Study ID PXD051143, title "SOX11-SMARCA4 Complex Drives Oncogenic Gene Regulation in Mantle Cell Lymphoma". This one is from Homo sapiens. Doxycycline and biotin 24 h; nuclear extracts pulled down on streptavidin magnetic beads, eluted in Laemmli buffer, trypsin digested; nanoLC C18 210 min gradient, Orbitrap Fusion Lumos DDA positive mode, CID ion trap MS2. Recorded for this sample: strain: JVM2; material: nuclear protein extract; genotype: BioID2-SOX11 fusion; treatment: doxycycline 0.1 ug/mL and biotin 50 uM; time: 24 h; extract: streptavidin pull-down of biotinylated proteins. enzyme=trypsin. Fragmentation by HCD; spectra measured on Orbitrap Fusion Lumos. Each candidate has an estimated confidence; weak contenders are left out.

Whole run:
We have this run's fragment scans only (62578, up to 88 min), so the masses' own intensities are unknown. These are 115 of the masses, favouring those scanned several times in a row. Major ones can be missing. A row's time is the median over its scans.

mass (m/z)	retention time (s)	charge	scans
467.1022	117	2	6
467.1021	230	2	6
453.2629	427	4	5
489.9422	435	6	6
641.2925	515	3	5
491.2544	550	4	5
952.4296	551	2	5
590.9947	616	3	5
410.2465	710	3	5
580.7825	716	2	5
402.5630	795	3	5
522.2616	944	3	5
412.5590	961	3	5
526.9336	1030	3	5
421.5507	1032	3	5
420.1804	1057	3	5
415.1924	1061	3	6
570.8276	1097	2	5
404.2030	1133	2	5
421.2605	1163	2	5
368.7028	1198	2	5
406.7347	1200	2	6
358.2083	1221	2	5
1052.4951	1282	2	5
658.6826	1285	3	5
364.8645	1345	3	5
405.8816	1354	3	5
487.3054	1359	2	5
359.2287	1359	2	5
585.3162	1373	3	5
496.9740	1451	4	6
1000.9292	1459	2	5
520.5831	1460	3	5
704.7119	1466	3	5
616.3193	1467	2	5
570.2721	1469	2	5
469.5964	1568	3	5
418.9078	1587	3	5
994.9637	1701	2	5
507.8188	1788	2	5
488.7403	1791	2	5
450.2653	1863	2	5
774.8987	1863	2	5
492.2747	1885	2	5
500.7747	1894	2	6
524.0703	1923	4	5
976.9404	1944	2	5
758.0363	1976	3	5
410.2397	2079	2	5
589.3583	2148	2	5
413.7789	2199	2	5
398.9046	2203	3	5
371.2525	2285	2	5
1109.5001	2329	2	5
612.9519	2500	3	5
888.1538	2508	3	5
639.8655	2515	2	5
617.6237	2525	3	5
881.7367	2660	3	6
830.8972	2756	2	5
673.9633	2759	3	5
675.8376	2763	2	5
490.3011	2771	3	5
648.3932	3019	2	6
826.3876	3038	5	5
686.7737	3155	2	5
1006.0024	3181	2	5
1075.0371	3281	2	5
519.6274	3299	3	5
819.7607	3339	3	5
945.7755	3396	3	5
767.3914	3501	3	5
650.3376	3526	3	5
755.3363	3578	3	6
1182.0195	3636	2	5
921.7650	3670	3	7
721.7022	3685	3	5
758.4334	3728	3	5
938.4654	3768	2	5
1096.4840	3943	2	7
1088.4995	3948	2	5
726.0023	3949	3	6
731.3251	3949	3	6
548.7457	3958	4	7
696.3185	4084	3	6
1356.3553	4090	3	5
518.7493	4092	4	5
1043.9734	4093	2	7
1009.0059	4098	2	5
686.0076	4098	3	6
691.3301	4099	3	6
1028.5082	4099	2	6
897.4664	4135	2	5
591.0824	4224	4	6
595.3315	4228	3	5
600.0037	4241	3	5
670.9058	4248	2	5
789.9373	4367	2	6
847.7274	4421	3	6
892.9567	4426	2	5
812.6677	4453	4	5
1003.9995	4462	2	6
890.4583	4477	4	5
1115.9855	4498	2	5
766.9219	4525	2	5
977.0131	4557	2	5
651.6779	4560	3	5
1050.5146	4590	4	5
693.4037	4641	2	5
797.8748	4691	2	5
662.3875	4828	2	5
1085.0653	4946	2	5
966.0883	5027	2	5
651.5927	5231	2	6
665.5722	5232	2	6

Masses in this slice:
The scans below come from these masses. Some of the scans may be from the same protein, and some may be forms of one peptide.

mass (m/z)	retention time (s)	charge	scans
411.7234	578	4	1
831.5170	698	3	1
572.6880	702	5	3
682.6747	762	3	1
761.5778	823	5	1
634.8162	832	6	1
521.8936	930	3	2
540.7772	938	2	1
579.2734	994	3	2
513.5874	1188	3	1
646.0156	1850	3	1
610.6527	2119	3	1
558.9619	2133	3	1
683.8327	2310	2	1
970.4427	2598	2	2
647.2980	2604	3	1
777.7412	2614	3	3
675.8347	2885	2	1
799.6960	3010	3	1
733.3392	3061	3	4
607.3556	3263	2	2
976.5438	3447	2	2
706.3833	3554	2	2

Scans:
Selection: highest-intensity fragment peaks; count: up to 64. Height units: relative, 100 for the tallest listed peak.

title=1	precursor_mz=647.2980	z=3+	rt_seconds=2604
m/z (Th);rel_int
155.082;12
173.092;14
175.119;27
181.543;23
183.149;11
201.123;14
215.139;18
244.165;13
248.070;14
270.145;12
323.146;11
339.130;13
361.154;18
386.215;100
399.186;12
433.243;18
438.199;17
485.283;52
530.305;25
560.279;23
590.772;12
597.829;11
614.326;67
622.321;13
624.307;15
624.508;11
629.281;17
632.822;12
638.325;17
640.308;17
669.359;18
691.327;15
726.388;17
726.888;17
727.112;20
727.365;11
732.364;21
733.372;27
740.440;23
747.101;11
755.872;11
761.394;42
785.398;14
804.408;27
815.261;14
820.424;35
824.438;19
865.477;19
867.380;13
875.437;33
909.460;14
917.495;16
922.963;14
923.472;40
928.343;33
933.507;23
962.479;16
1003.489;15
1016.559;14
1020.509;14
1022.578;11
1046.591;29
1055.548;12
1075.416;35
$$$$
What it could be:
  EASSVSDFNQNFEVPNR [90%]
Protein: Myeloid cell nuclear differentiation antigen (MNDA, P41218)
Fragment ions: 386.215 is y3; 614.326 is y5; 485.283 is y4; 761.394 is y6; 875.437 is y7; 175.119 is y1; 1003.489 is y8; 173.092 is a2

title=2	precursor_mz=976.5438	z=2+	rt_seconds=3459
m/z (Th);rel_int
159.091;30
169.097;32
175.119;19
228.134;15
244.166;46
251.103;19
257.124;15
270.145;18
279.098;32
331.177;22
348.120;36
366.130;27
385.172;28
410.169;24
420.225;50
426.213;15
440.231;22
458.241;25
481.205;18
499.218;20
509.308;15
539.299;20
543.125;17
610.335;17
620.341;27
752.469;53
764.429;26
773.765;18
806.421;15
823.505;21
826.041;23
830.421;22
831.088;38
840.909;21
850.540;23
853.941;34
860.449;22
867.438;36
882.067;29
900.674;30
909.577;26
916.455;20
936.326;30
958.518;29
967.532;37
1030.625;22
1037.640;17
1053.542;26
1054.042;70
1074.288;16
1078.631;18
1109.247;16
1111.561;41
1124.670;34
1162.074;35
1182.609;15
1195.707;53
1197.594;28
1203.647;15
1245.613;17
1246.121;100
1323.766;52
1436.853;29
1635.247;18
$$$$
What it could be:
  QQSTALQASTLAPANLLPK [99%]
Protein: Zinc finger protein 592 (ZNF592, Q92610)
Fragment ions: 1195.707 is y12; 752.469 is y7; 1323.766 is y13; 244.166 is y2; 967.532 is precursor-H2O++; 1124.670 is y11; 1436.853 is y14; 823.505 is y8; 499.218 is b5-NH3; 1037.640 is y10; 509.308 is internal PANLL; 1182.609 is b12-H2O; 257.124 is b2

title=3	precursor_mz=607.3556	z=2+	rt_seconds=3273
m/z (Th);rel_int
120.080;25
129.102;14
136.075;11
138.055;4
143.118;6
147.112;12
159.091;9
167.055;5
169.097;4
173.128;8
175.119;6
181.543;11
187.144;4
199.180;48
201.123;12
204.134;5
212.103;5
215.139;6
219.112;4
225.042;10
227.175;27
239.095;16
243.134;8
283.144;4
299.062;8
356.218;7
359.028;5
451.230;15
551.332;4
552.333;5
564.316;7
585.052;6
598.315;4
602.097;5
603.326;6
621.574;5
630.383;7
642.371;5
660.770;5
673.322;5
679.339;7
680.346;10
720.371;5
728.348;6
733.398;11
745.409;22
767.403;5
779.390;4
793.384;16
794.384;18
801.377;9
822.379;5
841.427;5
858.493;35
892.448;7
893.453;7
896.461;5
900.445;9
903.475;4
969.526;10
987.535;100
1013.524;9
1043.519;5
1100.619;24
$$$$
What it could be:
  ILELDQELIK [99%]
Protein: DNA repair protein RAD50 (RAD50, Q92878)
Fragment ions: 987.535 is y8; 199.180 is a2; 858.493 is y7; 227.175 is b2; 1100.619 is y9; 745.409 is y6; 129.102 is y1-H2O; 147.112 is y1; 969.526 is y8-H2O; 243.134 is internal LE; 356.218 is b3; 630.383 is y5; 215.139 is internal LE-CO; 841.427 is b7

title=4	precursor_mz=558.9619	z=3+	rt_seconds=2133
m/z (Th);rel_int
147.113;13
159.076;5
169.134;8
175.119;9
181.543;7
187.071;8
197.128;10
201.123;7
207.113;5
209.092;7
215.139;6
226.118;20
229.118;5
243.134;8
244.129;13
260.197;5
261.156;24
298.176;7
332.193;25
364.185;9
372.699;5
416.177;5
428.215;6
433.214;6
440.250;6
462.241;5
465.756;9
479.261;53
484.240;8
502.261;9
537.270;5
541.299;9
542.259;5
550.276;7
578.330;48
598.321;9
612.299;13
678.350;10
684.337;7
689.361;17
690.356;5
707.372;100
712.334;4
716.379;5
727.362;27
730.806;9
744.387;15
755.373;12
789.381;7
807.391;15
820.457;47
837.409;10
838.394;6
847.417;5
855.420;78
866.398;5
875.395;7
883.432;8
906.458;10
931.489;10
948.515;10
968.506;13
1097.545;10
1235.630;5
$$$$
What it could be:
  DKPVTGEQIEVFANK [98%]
Protein: THO complex subunit 1 (THOC1, Q96FV9)
Fragment ions: 707.372 is y6; 855.420 is b8; 479.261 is y4; 578.330 is y5; 820.457 is y7; 727.362 is b7; 332.193 is y3; 261.156 is y2; 226.118 is b2-H2O; 689.361 is y6-H2O; 968.506 is b9; 612.299 is internal PVTGEQ; 244.129 is b2; 147.113 is y1; 1097.545 is b10; 931.489 is y8-NH3; 197.128 is internal PV; 948.515 is y8; 837.409 is b8-H2O; 541.299 is b5; 364.185 is b7++; 598.321 is b6; 465.756 is y8-H2O++; 484.240 is internal PVTGE; 169.134 is internal PV-CO; 187.071 is internal GE; 243.134 is internal IE; 201.123 is internal VT; 298.176 is internal PVT; 440.250 is b4; 838.394 is b8-NH3; 215.139 is internal IE-CO; 428.215 is b8++; 716.379 is y13++; 416.177 is internal TGEQ; 159.076 is internal TG; 1235.630 is y11; 229.118 is internal EV

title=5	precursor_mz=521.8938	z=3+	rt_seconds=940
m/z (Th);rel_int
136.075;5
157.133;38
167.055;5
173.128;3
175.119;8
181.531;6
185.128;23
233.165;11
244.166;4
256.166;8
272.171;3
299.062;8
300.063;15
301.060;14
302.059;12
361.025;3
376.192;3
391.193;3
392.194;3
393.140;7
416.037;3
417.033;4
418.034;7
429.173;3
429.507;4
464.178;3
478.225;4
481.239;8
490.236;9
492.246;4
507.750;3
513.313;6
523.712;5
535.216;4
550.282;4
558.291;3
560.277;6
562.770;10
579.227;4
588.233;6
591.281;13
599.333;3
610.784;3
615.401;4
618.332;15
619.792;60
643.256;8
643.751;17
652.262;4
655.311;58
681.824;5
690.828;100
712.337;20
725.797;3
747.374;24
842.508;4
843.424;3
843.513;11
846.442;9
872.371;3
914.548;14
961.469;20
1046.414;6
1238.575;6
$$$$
What it could be:
  LFQEC[+71.0371]C[+57.0215]PHSTDR [90%]
Protein: Heterogeneous nuclear ribonucleoprotein K (HNRNPK, P61978)
Fragment ions: 712.337 is y6; 643.751 is y10-NH3++; 233.165 is a2; 643.256 is y10-H2O++; 175.119 is y1; 588.233 is y9++; 1046.414 is y8; 523.712 is y8++; 652.262 is y10++; 579.227 is y9-H2O++; 478.225 is y4; 535.216 is b8-NH3++; 872.371 is y7; 391.193 is y3; 725.797 is y11++

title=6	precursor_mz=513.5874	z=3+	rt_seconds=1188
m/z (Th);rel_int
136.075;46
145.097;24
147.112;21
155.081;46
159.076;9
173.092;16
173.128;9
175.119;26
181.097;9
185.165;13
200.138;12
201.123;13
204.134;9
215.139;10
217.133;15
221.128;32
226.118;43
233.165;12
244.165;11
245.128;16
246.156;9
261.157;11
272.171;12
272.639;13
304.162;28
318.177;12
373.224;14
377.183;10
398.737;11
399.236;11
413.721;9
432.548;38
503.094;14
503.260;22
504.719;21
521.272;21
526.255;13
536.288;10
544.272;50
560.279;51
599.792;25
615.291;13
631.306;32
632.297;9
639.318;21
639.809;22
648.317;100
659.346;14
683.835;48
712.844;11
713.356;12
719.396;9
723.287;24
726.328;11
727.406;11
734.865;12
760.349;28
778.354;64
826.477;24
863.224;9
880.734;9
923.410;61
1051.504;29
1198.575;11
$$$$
What it could be:
  ATAPFKYESPENGK [99%]
Protein: Myeloid cell nuclear differentiation antigen (MNDA, P41218)
Fragment ions: 648.317 is y11++; 923.410 is y8; 544.272 is y5; 683.835 is y12++; 155.081 is b2-H2O; 136.075 is Imm-Y; 226.118 is b3-H2O; 432.548 is y11+++; 631.306 is y6; 1051.504 is y9; 760.349 is y7; 599.792 is y10++; 145.097 is a2; 639.809 is y11-NH3++; 147.112 is y1; 639.318 is y11-H2O++; 173.092 is b2; 245.128 is internal PF; 217.133 is internal PF-CO; 373.224 is internal PFK; 272.639 is y5++; 526.255 is y9++; 318.177 is y3; 1198.575 is y10; 536.288 is internal PFKY; 204.134 is y2

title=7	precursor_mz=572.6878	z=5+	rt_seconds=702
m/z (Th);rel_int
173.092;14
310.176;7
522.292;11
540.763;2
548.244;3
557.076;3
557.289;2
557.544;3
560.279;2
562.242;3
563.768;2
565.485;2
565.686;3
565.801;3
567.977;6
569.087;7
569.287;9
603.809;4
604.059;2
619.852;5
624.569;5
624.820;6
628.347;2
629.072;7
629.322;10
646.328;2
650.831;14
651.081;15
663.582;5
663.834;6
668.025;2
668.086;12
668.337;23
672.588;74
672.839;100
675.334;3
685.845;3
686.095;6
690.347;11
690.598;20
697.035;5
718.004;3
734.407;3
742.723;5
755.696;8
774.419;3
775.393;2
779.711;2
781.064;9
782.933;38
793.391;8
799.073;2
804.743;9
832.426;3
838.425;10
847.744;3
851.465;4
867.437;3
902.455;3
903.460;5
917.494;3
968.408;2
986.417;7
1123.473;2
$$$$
What it could be:
  TASSTADHSATQHPTQPHRPSQLIYK [99%]
Protein: Zinc finger protein 592 (ZNF592, Q92610)
Fragment ions: 782.933 is y13++; 173.092 is b2; 522.292 is y13+++; 838.425 is y22+++; 804.743 is y21+++; 569.287 is precursor-NH3^5; 781.064 is y20+++; 310.176 is y2; 569.087 is precursor-H2O^5; 567.977 is y14+++; 697.035 is y18+++; 619.852 is y10++; 742.723 is y19+++; 851.465 is y14++; 734.407 is y12++; 774.419 is y13-NH3++; 867.437 is y23+++; 668.025 is y17+++

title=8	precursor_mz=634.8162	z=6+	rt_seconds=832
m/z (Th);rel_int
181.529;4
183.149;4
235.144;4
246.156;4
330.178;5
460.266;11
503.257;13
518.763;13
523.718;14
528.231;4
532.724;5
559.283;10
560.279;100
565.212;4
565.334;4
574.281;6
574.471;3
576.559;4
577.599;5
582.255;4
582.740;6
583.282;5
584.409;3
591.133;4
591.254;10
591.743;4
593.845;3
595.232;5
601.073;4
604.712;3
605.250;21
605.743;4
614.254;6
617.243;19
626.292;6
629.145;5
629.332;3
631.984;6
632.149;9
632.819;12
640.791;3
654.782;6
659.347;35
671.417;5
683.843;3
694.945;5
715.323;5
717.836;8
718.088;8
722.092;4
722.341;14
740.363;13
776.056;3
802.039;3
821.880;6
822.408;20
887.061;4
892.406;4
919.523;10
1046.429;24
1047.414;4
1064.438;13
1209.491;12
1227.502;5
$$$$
What it could be:
  KEPKPEPLPLGSQQEHEQSGQNTVEPHKDPDATR [60%]
Protein: Zinc finger protein 592 (ZNF592, Q92610), if the peptide is right
Fragment ions: 518.763 is y9++; 740.363 is y13++; 632.819 is y11++; 460.266 is b8++; 559.283 is y5; 919.523 is b8; 632.149 is precursor-NH3^6 isotope; 631.984 is precursor-NH3^6; 574.281 is y10-H2O++; 330.178 is y3-NH3; 583.282 is y10++; 892.406 is y24+++; 565.334 is b10++; 593.845 is b11++

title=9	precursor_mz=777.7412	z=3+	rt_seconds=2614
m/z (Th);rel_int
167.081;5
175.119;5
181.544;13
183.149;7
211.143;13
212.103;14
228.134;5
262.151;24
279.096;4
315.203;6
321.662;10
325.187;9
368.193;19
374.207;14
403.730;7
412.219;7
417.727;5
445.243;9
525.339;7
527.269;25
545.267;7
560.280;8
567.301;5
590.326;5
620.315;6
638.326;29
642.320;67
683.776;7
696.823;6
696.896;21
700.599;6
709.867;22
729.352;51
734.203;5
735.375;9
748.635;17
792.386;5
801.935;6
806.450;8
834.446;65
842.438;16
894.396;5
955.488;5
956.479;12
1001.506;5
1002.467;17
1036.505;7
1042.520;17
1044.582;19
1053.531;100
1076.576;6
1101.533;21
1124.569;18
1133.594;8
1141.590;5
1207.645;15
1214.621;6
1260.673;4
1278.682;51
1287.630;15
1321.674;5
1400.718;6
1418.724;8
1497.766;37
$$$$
What it could be:
  VLHSSNPVPLYAPNLSPPADSR [99%]
Protein: Zinc finger protein 592 (ZNF592, Q92610)
Fragment ions: 1053.531 is y10; 642.320 is y6; 834.446 is b8; 729.352 is y7; 1278.682 is b12; 1497.766 is y14; 638.326 is b6; 527.269 is y10++; 262.151 is y2; 1044.582 is b10; 368.193 is b7++; 1124.569 is y11; 842.438 is y8; 1287.630 is y12; 1207.645 is b11; 212.103 is internal NP; 374.207 is internal PLY; 211.143 is internal PL; 956.479 is y9; 321.662 is y6++; 325.187 is internal PNL; 445.243 is internal PLYA; 735.375 is b7; 806.450 is a8; 1036.505 is y10-NH3; 412.219 is internal PNLS; 183.149 is internal PL-CO; 545.267 is y5; 620.315 is b6-H2O; 801.935 is b15++; 1400.718 is y13; 417.727 is b8++; 228.134 is internal NL; 175.119 is y1; 1260.673 is b12-H2O

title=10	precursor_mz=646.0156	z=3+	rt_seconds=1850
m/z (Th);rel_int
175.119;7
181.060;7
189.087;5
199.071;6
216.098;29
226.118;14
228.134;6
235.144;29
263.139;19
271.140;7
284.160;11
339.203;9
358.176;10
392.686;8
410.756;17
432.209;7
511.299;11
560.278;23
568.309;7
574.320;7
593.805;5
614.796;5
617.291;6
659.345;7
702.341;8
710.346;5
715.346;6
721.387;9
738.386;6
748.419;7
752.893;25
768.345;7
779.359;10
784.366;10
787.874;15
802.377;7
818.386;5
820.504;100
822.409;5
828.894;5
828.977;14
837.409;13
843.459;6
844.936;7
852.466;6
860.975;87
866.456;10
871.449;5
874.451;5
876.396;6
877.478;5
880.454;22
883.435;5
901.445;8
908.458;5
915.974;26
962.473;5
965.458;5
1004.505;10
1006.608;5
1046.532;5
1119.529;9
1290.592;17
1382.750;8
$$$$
What it could be:
  SQPQLTQM[+15.9949]SVPLVHQVK [90%]
Protein: Zinc finger protein 592 (ZNF592, Q92610)
Fragment ions: 820.504 is y7; 860.975 is y15++; 216.098 is b2; 410.756 is y7++; 828.977 is y15-CH4SO++; 284.160 is internal SVP; 511.299 is y4; 339.203 is internal PQL; 1382.750 is y12; 748.419 is y13++; 574.320 is y15+++; 568.309 is internal PQLTQ; 852.466 is y15-NH3++; 715.346 is internal PQLTQM[+15.9949]; 199.071 is b2-NH3; 1006.608 is y9

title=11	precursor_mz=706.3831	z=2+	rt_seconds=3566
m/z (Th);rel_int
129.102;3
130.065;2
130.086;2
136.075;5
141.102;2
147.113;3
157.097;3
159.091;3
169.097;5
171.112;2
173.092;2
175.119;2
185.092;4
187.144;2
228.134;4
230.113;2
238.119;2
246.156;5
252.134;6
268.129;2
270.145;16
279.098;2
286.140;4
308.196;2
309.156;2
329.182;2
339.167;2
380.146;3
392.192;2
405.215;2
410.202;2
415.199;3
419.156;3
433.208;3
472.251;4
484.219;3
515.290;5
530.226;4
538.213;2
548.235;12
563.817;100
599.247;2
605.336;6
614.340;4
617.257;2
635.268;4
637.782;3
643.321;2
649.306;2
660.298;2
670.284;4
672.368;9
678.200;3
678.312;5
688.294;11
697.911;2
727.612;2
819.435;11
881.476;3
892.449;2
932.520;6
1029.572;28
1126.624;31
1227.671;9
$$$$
What it could be:
  SPTPPLFSLPEAR [99%]
Protein: THO complex subunit 1 (THOC1, Q96FV9)
Fragment ions: 563.817 is y10++; 1126.624 is y10; 1029.572 is y9; 819.435 is y7; 1227.671 is y11; 672.368 is y6; 932.520 is y8; 605.336 is y11-H2O++; 246.156 is y2; 515.290 is y9++; 614.340 is y11++; 185.092 is b2; 472.251 is y4; 286.140 is b3; 157.097 is a2; 175.119 is y1; 268.129 is b3-H2O; 308.196 is internal PPL

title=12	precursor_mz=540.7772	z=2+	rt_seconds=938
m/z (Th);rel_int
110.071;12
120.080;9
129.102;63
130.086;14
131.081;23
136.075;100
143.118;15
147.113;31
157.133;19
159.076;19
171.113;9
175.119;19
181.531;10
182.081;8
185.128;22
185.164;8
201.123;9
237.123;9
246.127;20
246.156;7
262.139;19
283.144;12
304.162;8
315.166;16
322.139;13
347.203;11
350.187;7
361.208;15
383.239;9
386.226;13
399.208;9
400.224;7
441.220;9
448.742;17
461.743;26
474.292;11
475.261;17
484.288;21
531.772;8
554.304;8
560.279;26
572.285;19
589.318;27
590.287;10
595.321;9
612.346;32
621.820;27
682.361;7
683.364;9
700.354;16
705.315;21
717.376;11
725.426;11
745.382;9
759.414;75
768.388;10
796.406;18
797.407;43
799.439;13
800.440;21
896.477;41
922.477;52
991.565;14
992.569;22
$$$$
What it could be:
  SAYFQTHVK [99%]
Protein: Zinc finger protein 592 (ZNF592, Q92610)
Fragment ions: 136.075 is Imm-Y; 759.414 is y6; 129.102 is y1-H2O; 922.477 is y7; 612.346 is y5; 147.113 is y1; 461.743 is y7++; 131.081 is a2; 484.288 is y4; 159.076 is b2; 130.086 is y1-NH3; 322.139 is b3; 110.071 is Imm-H; 595.321 is y5-NH3; 383.239 is y3; 120.080 is Imm-F; 531.772 is precursor-H2O++
Looks chimeric with: ALVNQLHER [z=2] - 175.119 is y1; 185.128 is b2; 304.162 is y2; 441.220 is y3; 554.304 is y4; 682.361 is y5; 796.406 is y6

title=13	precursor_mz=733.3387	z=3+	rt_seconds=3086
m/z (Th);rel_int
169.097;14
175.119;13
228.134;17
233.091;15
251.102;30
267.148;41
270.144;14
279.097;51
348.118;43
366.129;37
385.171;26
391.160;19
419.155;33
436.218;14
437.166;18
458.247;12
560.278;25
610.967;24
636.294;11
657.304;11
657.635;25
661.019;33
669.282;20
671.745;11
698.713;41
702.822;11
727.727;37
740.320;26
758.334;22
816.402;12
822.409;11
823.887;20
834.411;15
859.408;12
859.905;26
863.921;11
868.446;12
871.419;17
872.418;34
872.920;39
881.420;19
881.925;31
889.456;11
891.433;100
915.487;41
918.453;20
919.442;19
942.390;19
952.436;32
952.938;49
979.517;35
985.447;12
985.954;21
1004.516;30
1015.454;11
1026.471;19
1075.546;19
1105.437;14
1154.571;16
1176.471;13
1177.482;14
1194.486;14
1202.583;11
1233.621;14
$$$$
What it could be:
  FFGEALEFN[+0.9840]SHPSNSIGESK [35%]
  FFGEALEFNSHPSN[+0.9840]SIGESK [15%]
The fragments leave the site open.
Protein: Zinc finger protein 592 (ZNF592, Q92610), if the peptide is right
Fragment ions (top candidate): 952.938 is y18++ isotope; 267.148 is y5++; 952.436 is y18++; 758.334 is y14-H2O++; 918.453 is y9; 823.887 is y15++; 859.408 is y16++; 702.822 is y13++

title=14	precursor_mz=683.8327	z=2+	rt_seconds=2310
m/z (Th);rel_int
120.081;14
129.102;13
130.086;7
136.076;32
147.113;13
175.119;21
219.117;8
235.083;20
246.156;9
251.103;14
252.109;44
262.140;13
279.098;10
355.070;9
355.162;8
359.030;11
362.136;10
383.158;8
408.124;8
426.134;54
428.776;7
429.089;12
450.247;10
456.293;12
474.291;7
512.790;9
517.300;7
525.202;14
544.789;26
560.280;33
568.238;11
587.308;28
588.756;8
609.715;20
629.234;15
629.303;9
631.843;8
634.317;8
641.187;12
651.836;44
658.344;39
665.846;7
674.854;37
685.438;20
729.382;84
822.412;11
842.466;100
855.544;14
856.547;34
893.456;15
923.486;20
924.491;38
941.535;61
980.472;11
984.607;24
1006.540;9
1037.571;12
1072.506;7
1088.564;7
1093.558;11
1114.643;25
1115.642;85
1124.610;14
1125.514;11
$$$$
What it could be:
  DYM[+15.9949]VLAAHFQR [99%]
Protein: Zinc finger protein 592 (ZNF592, Q92610)
Fragment ions: 842.466 is y7; 729.382 is y6; 941.535 is y8; 426.134 is b3; 651.836 is precursor-CH4SO++; 658.344 is y5; 136.076 is Imm-Y; 587.308 is y4; 544.789 is y9++; 175.119 is y1; 251.103 is a2; 120.081 is Imm-F; 525.202 is b4; 362.136 is b3-CH4SO; 279.098 is b2; 450.247 is y3; 512.790 is y9-CH4SO++; 408.124 is b3-H2O; 1088.564 is y9

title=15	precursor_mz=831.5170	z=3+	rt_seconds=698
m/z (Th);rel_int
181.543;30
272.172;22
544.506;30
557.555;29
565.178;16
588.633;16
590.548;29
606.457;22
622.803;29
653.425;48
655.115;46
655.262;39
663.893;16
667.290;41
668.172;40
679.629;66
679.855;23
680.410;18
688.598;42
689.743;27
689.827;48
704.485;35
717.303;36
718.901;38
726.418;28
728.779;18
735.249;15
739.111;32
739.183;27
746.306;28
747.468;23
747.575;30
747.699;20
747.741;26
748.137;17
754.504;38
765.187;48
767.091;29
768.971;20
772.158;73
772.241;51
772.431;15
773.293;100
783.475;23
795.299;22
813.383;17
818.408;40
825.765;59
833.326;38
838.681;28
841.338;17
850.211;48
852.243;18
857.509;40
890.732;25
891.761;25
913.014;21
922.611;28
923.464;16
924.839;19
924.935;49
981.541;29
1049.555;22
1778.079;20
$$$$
What it could be: no reliable match

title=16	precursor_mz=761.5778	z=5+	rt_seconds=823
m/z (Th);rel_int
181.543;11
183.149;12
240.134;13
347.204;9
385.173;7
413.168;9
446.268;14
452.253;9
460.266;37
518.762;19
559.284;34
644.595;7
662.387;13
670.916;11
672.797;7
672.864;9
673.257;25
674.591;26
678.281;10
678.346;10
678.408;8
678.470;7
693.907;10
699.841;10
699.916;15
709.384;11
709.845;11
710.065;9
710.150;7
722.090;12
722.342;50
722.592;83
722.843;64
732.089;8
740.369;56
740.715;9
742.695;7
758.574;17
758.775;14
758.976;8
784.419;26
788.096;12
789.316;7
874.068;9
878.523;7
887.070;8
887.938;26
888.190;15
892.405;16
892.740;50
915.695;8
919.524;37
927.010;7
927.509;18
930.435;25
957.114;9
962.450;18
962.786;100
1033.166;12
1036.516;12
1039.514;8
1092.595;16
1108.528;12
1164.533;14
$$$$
What it could be:
  KEPKPEPLPLGSQQEHEQSGQNTVEPHKDPDATR [60%]
Protein: Zinc finger protein 592 (ZNF592, Q92610), if the peptide is right
Fragment ions: 740.369 is y13++; 892.740 is y24+++ isotope; 919.524 is b8; 460.266 is b8++; 559.284 is y5; 518.762 is y9++; 962.450 is y26+++; 892.405 is y24+++; 240.134 is b2-H2O; 662.387 is internal PKPEPL; 1036.516 is y9; 709.384 is b6; 452.253 is internal EPKP; 347.204 is y3; 710.150 is y32^5; 385.173 is internal PDAT

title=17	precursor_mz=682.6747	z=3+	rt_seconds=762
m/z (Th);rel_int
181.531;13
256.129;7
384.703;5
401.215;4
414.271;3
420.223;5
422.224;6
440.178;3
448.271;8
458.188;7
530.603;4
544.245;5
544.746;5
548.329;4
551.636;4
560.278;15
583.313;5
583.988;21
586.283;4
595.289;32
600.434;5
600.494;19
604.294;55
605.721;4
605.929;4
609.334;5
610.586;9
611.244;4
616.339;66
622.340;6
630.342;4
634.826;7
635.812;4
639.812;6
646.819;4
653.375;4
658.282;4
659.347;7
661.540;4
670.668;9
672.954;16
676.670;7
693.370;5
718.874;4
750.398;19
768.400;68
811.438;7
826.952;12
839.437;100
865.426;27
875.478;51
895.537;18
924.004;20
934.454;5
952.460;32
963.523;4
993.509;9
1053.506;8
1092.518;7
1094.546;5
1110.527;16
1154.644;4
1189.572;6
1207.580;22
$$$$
What it could be:
  RPVSGVGDAPGTSN[+0.9840]GATVSSTK [99%]
Protein: Zinc finger protein 592 (ZNF592, Q92610)
Fragment ions: 839.437 is b9; 768.400 is b8; 604.294 is y13++; 595.289 is y13-H2O++; 952.460 is y10; 865.426 is y9; 1207.580 is y13; 750.398 is y8; 1110.527 is y12; 993.509 is b11; 1053.506 is y11; 676.670 is precursor-H2O+++; 811.438 is a9; 458.188 is internal PGTSN[+0.9840]; 256.129 is internal PGT; 1092.518 is y12-H2O; 1189.572 is y13-H2O; 622.340 is y6; 422.224 is y4; 639.812 is y14++; 934.454 is y10-H2O; 420.223 is b9++; 384.703 is b8++; 653.375 is b7

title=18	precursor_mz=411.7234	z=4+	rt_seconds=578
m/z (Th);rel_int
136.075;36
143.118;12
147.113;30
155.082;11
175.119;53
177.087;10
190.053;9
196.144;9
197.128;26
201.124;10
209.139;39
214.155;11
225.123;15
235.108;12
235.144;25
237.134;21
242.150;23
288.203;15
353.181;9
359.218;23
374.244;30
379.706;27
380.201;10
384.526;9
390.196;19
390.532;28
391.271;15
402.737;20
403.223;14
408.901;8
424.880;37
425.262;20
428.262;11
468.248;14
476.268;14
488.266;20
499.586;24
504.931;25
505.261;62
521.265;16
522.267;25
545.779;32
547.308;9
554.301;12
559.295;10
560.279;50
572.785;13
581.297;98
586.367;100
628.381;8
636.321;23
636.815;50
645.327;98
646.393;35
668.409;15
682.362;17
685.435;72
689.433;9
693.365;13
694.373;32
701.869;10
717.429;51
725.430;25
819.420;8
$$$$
What it could be:
  LQLQADRHQEHIR [99%]
Protein: DNA repair protein RAD50 (RAD50, Q92878)
Fragment ions: 645.327 is y10++; 581.297 is y9++; 175.119 is y1; 636.815 is y10-NH3++; 545.779 is y8++; 242.150 is b2; 636.321 is y10-H2O++; 425.262 is y3; 488.266 is y7++; 682.362 is y5; 225.123 is b2-NH3; 288.203 is y2; 468.248 is y11+++; 572.785 is y9-NH3++; 554.301 is y4; 214.155 is a2; 701.869 is y11++; 819.420 is y6

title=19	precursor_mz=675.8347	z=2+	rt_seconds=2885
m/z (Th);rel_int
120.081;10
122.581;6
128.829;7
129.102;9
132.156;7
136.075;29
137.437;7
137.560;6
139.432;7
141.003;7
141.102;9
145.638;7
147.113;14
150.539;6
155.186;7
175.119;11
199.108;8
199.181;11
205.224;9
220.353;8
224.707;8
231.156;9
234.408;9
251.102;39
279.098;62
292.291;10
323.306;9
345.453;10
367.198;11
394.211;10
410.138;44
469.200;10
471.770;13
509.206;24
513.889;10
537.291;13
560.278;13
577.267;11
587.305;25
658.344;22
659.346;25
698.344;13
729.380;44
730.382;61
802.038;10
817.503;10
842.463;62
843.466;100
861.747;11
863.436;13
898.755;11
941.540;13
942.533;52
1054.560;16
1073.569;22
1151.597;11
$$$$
Relative to scan 14, this peptide measures about 16.00 Da lighter. Shared peaks include that scan's b2, y1, y4, y5, y6, y7 and y8. Moved by the same mass: scan 14's b3 to 410.138, b4 to 509.206.
What it could be:
  DYMVLAAHFQR [99%]
Protein: Zinc finger protein 592 (ZNF592, Q92610)
Fragment ions: 842.463 is y7; 279.098 is b2; 729.380 is y6; 410.138 is b3; 251.102 is a2; 136.075 is Imm-Y; 587.305 is y4; 509.206 is b4; 658.344 is y5; 941.540 is y8; 175.119 is y1; 120.081 is Imm-F

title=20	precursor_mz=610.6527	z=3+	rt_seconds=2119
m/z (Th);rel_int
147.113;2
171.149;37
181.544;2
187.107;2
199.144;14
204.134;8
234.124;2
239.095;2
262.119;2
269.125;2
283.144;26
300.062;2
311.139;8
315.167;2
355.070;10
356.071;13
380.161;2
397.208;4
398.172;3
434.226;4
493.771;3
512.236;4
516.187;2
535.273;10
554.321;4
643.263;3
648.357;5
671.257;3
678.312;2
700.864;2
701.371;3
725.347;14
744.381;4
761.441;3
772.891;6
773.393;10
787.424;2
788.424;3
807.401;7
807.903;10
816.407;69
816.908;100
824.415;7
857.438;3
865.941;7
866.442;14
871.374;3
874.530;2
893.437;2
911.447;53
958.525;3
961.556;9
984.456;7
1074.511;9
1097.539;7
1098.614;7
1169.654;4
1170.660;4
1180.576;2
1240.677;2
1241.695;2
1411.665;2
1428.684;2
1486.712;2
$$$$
What it could be:
  VVSGSC[+57.0215]AAHSLLITTEGK [99%]
Protein: Protein RCC2 (RCC2, Q9P258)
Fragment ions: 816.908 is y16++ isotope; 816.407 is y16++; 171.149 is a2; 199.144 is b2; 866.442 is y17++ isotope; 535.273 is y5; 773.393 is y15++ isotope; 807.903 is y16-H2O++ isotope; 961.556 is y9; 204.134 is y2; 1098.614 is y10; 865.941 is y17++; 807.401 is y16-H2O++; 772.891 is y15++; 648.357 is y6; 434.226 is y4; 744.381 is y14++; 1170.660 is y11 isotope; 1169.654 is y11; 701.371 is y13++ isotope; 761.441 is y7; 187.107 is y2-NH3; 147.113 is y1; 700.864 is y13++; 315.167 is y3-H2O; 874.530 is y8

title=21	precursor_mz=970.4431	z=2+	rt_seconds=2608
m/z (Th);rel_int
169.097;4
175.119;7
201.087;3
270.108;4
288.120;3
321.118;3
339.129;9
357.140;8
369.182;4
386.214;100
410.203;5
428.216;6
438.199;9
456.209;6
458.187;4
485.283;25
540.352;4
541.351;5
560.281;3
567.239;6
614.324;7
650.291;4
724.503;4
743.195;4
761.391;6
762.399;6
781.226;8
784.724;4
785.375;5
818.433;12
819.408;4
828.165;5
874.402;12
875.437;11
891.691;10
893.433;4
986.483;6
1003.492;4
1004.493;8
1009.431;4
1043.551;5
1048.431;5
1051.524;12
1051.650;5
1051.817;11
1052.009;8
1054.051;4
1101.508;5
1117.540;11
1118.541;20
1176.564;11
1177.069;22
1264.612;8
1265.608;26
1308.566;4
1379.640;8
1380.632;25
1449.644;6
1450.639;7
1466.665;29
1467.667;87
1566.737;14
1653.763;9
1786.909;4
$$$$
The same neutral mass as scan 1, in a different charge state and at about the same time. Shared peaks include that scan's y1, y3, y4, y5, y6, y7 and y8.
What it could be:
  EASSVSDFNQNFEVPNR [99%]
Protein: Myeloid cell nuclear differentiation antigen (MNDA, P41218)
Fragment ions: 386.214 is y3; 1466.665 is y12; 485.283 is y4; 875.437 is y7; 1117.540 is y9; 1379.640 is y11; 357.140 is b4-H2O; 1264.612 is y10; 175.119 is y1; 1450.639 is y12-NH3 isotope; 614.324 is y5; 1449.644 is y12-NH3; 456.209 is b5-H2O; 761.391 is y6; 1048.431 is b10-NH3; 270.108 is b3-H2O; 1003.492 is y8; 288.120 is b3; 201.087 is b2

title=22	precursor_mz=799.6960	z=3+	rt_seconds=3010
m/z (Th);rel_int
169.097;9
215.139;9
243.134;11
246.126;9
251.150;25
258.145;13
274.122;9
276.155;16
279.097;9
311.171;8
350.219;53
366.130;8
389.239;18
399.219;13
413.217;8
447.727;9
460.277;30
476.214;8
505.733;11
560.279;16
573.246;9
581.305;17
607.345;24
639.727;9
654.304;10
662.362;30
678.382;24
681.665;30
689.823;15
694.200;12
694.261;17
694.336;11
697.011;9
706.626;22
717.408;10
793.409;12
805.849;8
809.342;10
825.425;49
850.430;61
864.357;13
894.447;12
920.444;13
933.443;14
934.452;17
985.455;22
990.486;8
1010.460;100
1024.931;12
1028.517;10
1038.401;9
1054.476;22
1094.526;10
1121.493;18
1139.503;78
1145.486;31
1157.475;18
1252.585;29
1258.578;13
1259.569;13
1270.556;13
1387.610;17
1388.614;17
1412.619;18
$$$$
What it could be:
  IHVPASGYC[+57.0215]C[+57.0215]LEC[+57.0215]GDAFALEK [99%]
Protein: Zinc finger protein 592 (ZNF592, Q92610)
Fragment ions: 1010.460 is y9; 1139.503 is y10; 850.430 is y8; 350.219 is b3; 825.425 is b8; 1145.486 is b10; 662.362 is b7; 460.277 is y4; 1252.585 is y11; 251.150 is b2; 678.382 is y6; 607.345 is y5; 985.455 is b9; 1121.493 is y10-H2O; 1412.619 is y12; 389.239 is y3; 1388.614 is b12 isotope; 1387.610 is b12; 276.155 is y2; 258.145 is y2-H2O; 1258.578 is b11; 793.409 is y7; 243.134 is internal LE; 505.733 is y9++; 215.139 is internal LE-CO; 246.126 is internal C[+57.0215]L-CO; 169.097 is internal PA; 573.246 is b10++; 274.122 is internal C[+57.0215]L; 476.214 is internal PASGY; 413.217 is b8++

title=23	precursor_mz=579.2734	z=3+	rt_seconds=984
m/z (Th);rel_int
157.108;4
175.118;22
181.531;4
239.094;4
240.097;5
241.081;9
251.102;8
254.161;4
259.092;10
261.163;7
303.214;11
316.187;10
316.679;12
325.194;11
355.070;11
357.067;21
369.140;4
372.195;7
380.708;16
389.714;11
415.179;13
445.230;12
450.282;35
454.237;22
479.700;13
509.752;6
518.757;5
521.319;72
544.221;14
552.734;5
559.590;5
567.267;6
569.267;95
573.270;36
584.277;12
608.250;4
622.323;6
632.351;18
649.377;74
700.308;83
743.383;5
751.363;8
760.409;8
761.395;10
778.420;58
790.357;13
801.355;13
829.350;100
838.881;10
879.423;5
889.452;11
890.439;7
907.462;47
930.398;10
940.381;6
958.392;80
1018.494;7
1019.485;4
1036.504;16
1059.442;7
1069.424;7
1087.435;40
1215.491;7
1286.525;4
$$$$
What it could be:
  RPAEDMEEEQAFKR [99%]
Protein: Heterogeneous nuclear ribonucleoprotein K (HNRNPK, P61978)
Fragment ions: 829.350 is b7; 569.267 is b5; 700.308 is b6; 958.392 is b8; 649.377 is y5; 521.319 is y4; 778.420 is y6; 907.462 is y7; 1087.435 is b9; 573.270 is precursor-H2O+++; 450.282 is y3; 175.118 is y1; 454.237 is b4; 632.351 is y5-NH3; 1036.504 is y8; 380.708 is y6-H2O++; 544.221 is b9++; 479.700 is b8++; 415.179 is b7++; 801.355 is a7; 790.357 is y13++; 584.277 is y9++; 316.679 is y5-NH3++; 445.230 is y7-H2O++; 389.714 is y6++; 303.214 is y2; 889.452 is y7-H2O; 930.398 is a8; 761.395 is y6-NH3; 259.092 is internal EE; 241.081 is internal EE-H2O; 760.409 is y6-H2O; 890.439 is y7-NH3; 1069.424 is b9-H2O; 1018.494 is y8-H2O; 1215.491 is b10; 1059.442 is a9; 261.163 is y4++; 509.752 is y8-H2O++; 940.381 is b8-H2O; 518.757 is y8++; 608.250 is b10++; 1286.525 is b11; 254.161 is b2; 157.108 is y1-H2O; 1019.485 is y8-NH3

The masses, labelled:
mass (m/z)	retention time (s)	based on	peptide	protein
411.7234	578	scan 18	LQLQADRHQEHIR	RAD50
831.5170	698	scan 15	unknown	-
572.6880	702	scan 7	TASSTADHSATQHPTQPHRPSQLIYK	ZNF592
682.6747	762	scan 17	RPVSGVGDAPGTSN[+0.9840]GATVSSTK	ZNF592
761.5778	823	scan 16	KEPKPEPLPLGSQQEHEQSGQNTVEPHKDPDATR (uncertain)	ZNF592, if the peptide is right
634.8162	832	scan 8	KEPKPEPLPLGSQQEHEQSGQNTVEPHKDPDATR (uncertain)	ZNF592, if the peptide is right
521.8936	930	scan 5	LFQEC[+71.0371]C[+57.0215]PHSTDR	HNRNPK
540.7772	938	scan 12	SAYFQTHVK	ZNF592
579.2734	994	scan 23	RPAEDMEEEQAFKR	HNRNPK
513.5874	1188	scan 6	ATAPFKYESPENGK	MNDA
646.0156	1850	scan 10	SQPQLTQM[+15.9949]SVPLVHQVK	ZNF592
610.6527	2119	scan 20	VVSGSC[+57.0215]AAHSLLITTEGK	RCC2
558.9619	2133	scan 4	DKPVTGEQIEVFANK	THOC1
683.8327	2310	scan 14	DYM[+15.9949]VLAAHFQR	ZNF592
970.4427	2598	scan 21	EASSVSDFNQNFEVPNR	MNDA
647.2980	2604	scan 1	EASSVSDFNQNFEVPNR	MNDA
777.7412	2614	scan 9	VLHSSNPVPLYAPNLSPPADSR	ZNF592
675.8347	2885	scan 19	DYMVLAAHFQR	ZNF592
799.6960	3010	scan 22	IHVPASGYC[+57.0215]C[+57.0215]LEC[+57.0215]GDAFALEK	ZNF592
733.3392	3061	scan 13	FFGEALEFN[+0.9840]SHPSNSIGESK (only a guess)	ZNF592, if the peptide is right
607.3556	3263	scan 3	ILELDQELIK	RAD50
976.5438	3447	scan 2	QQSTALQASTLAPANLLPK	ZNF592
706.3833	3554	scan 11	SPTPPLFSLPEAR	THOC1

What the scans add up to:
- Scans 1, 6 and 21: 2 peptides of Myeloid cell nuclear differentiation antigen (MNDA, P41218). These scans cover residues 219-232 and 282-298 of its 407 residues.
- Scans 2, 7, 9, 10, 12, 14, 17, 19 and 22: 8 peptides of Zinc finger protein 592 (ZNF592, Q92610). These scans cover residues 483-501, 529-545, 558-600, 722-732, 779-787, 838-863 and 1097-1118 of its 1267 residues. Scans 8, 13 and 16 may belong here too.
- Scans 3 and 18: 2 peptides of DNA repair protein RAD50 (RAD50, Q92878). These scans cover residues 353-365 and 474-483 of its 1312 residues.
- Scans 4 and 11: 2 peptides of THO complex subunit 1 (THOC1, Q96FV9). These scans cover residues 2-14 and 566-580 of its 657 residues.
- Scans 5 and 23: 2 peptides of Heterogeneous nuclear ribonucleoprotein K (HNRNPK, P61978). These scans cover residues 22-35 and 180-191 of its 463 residues.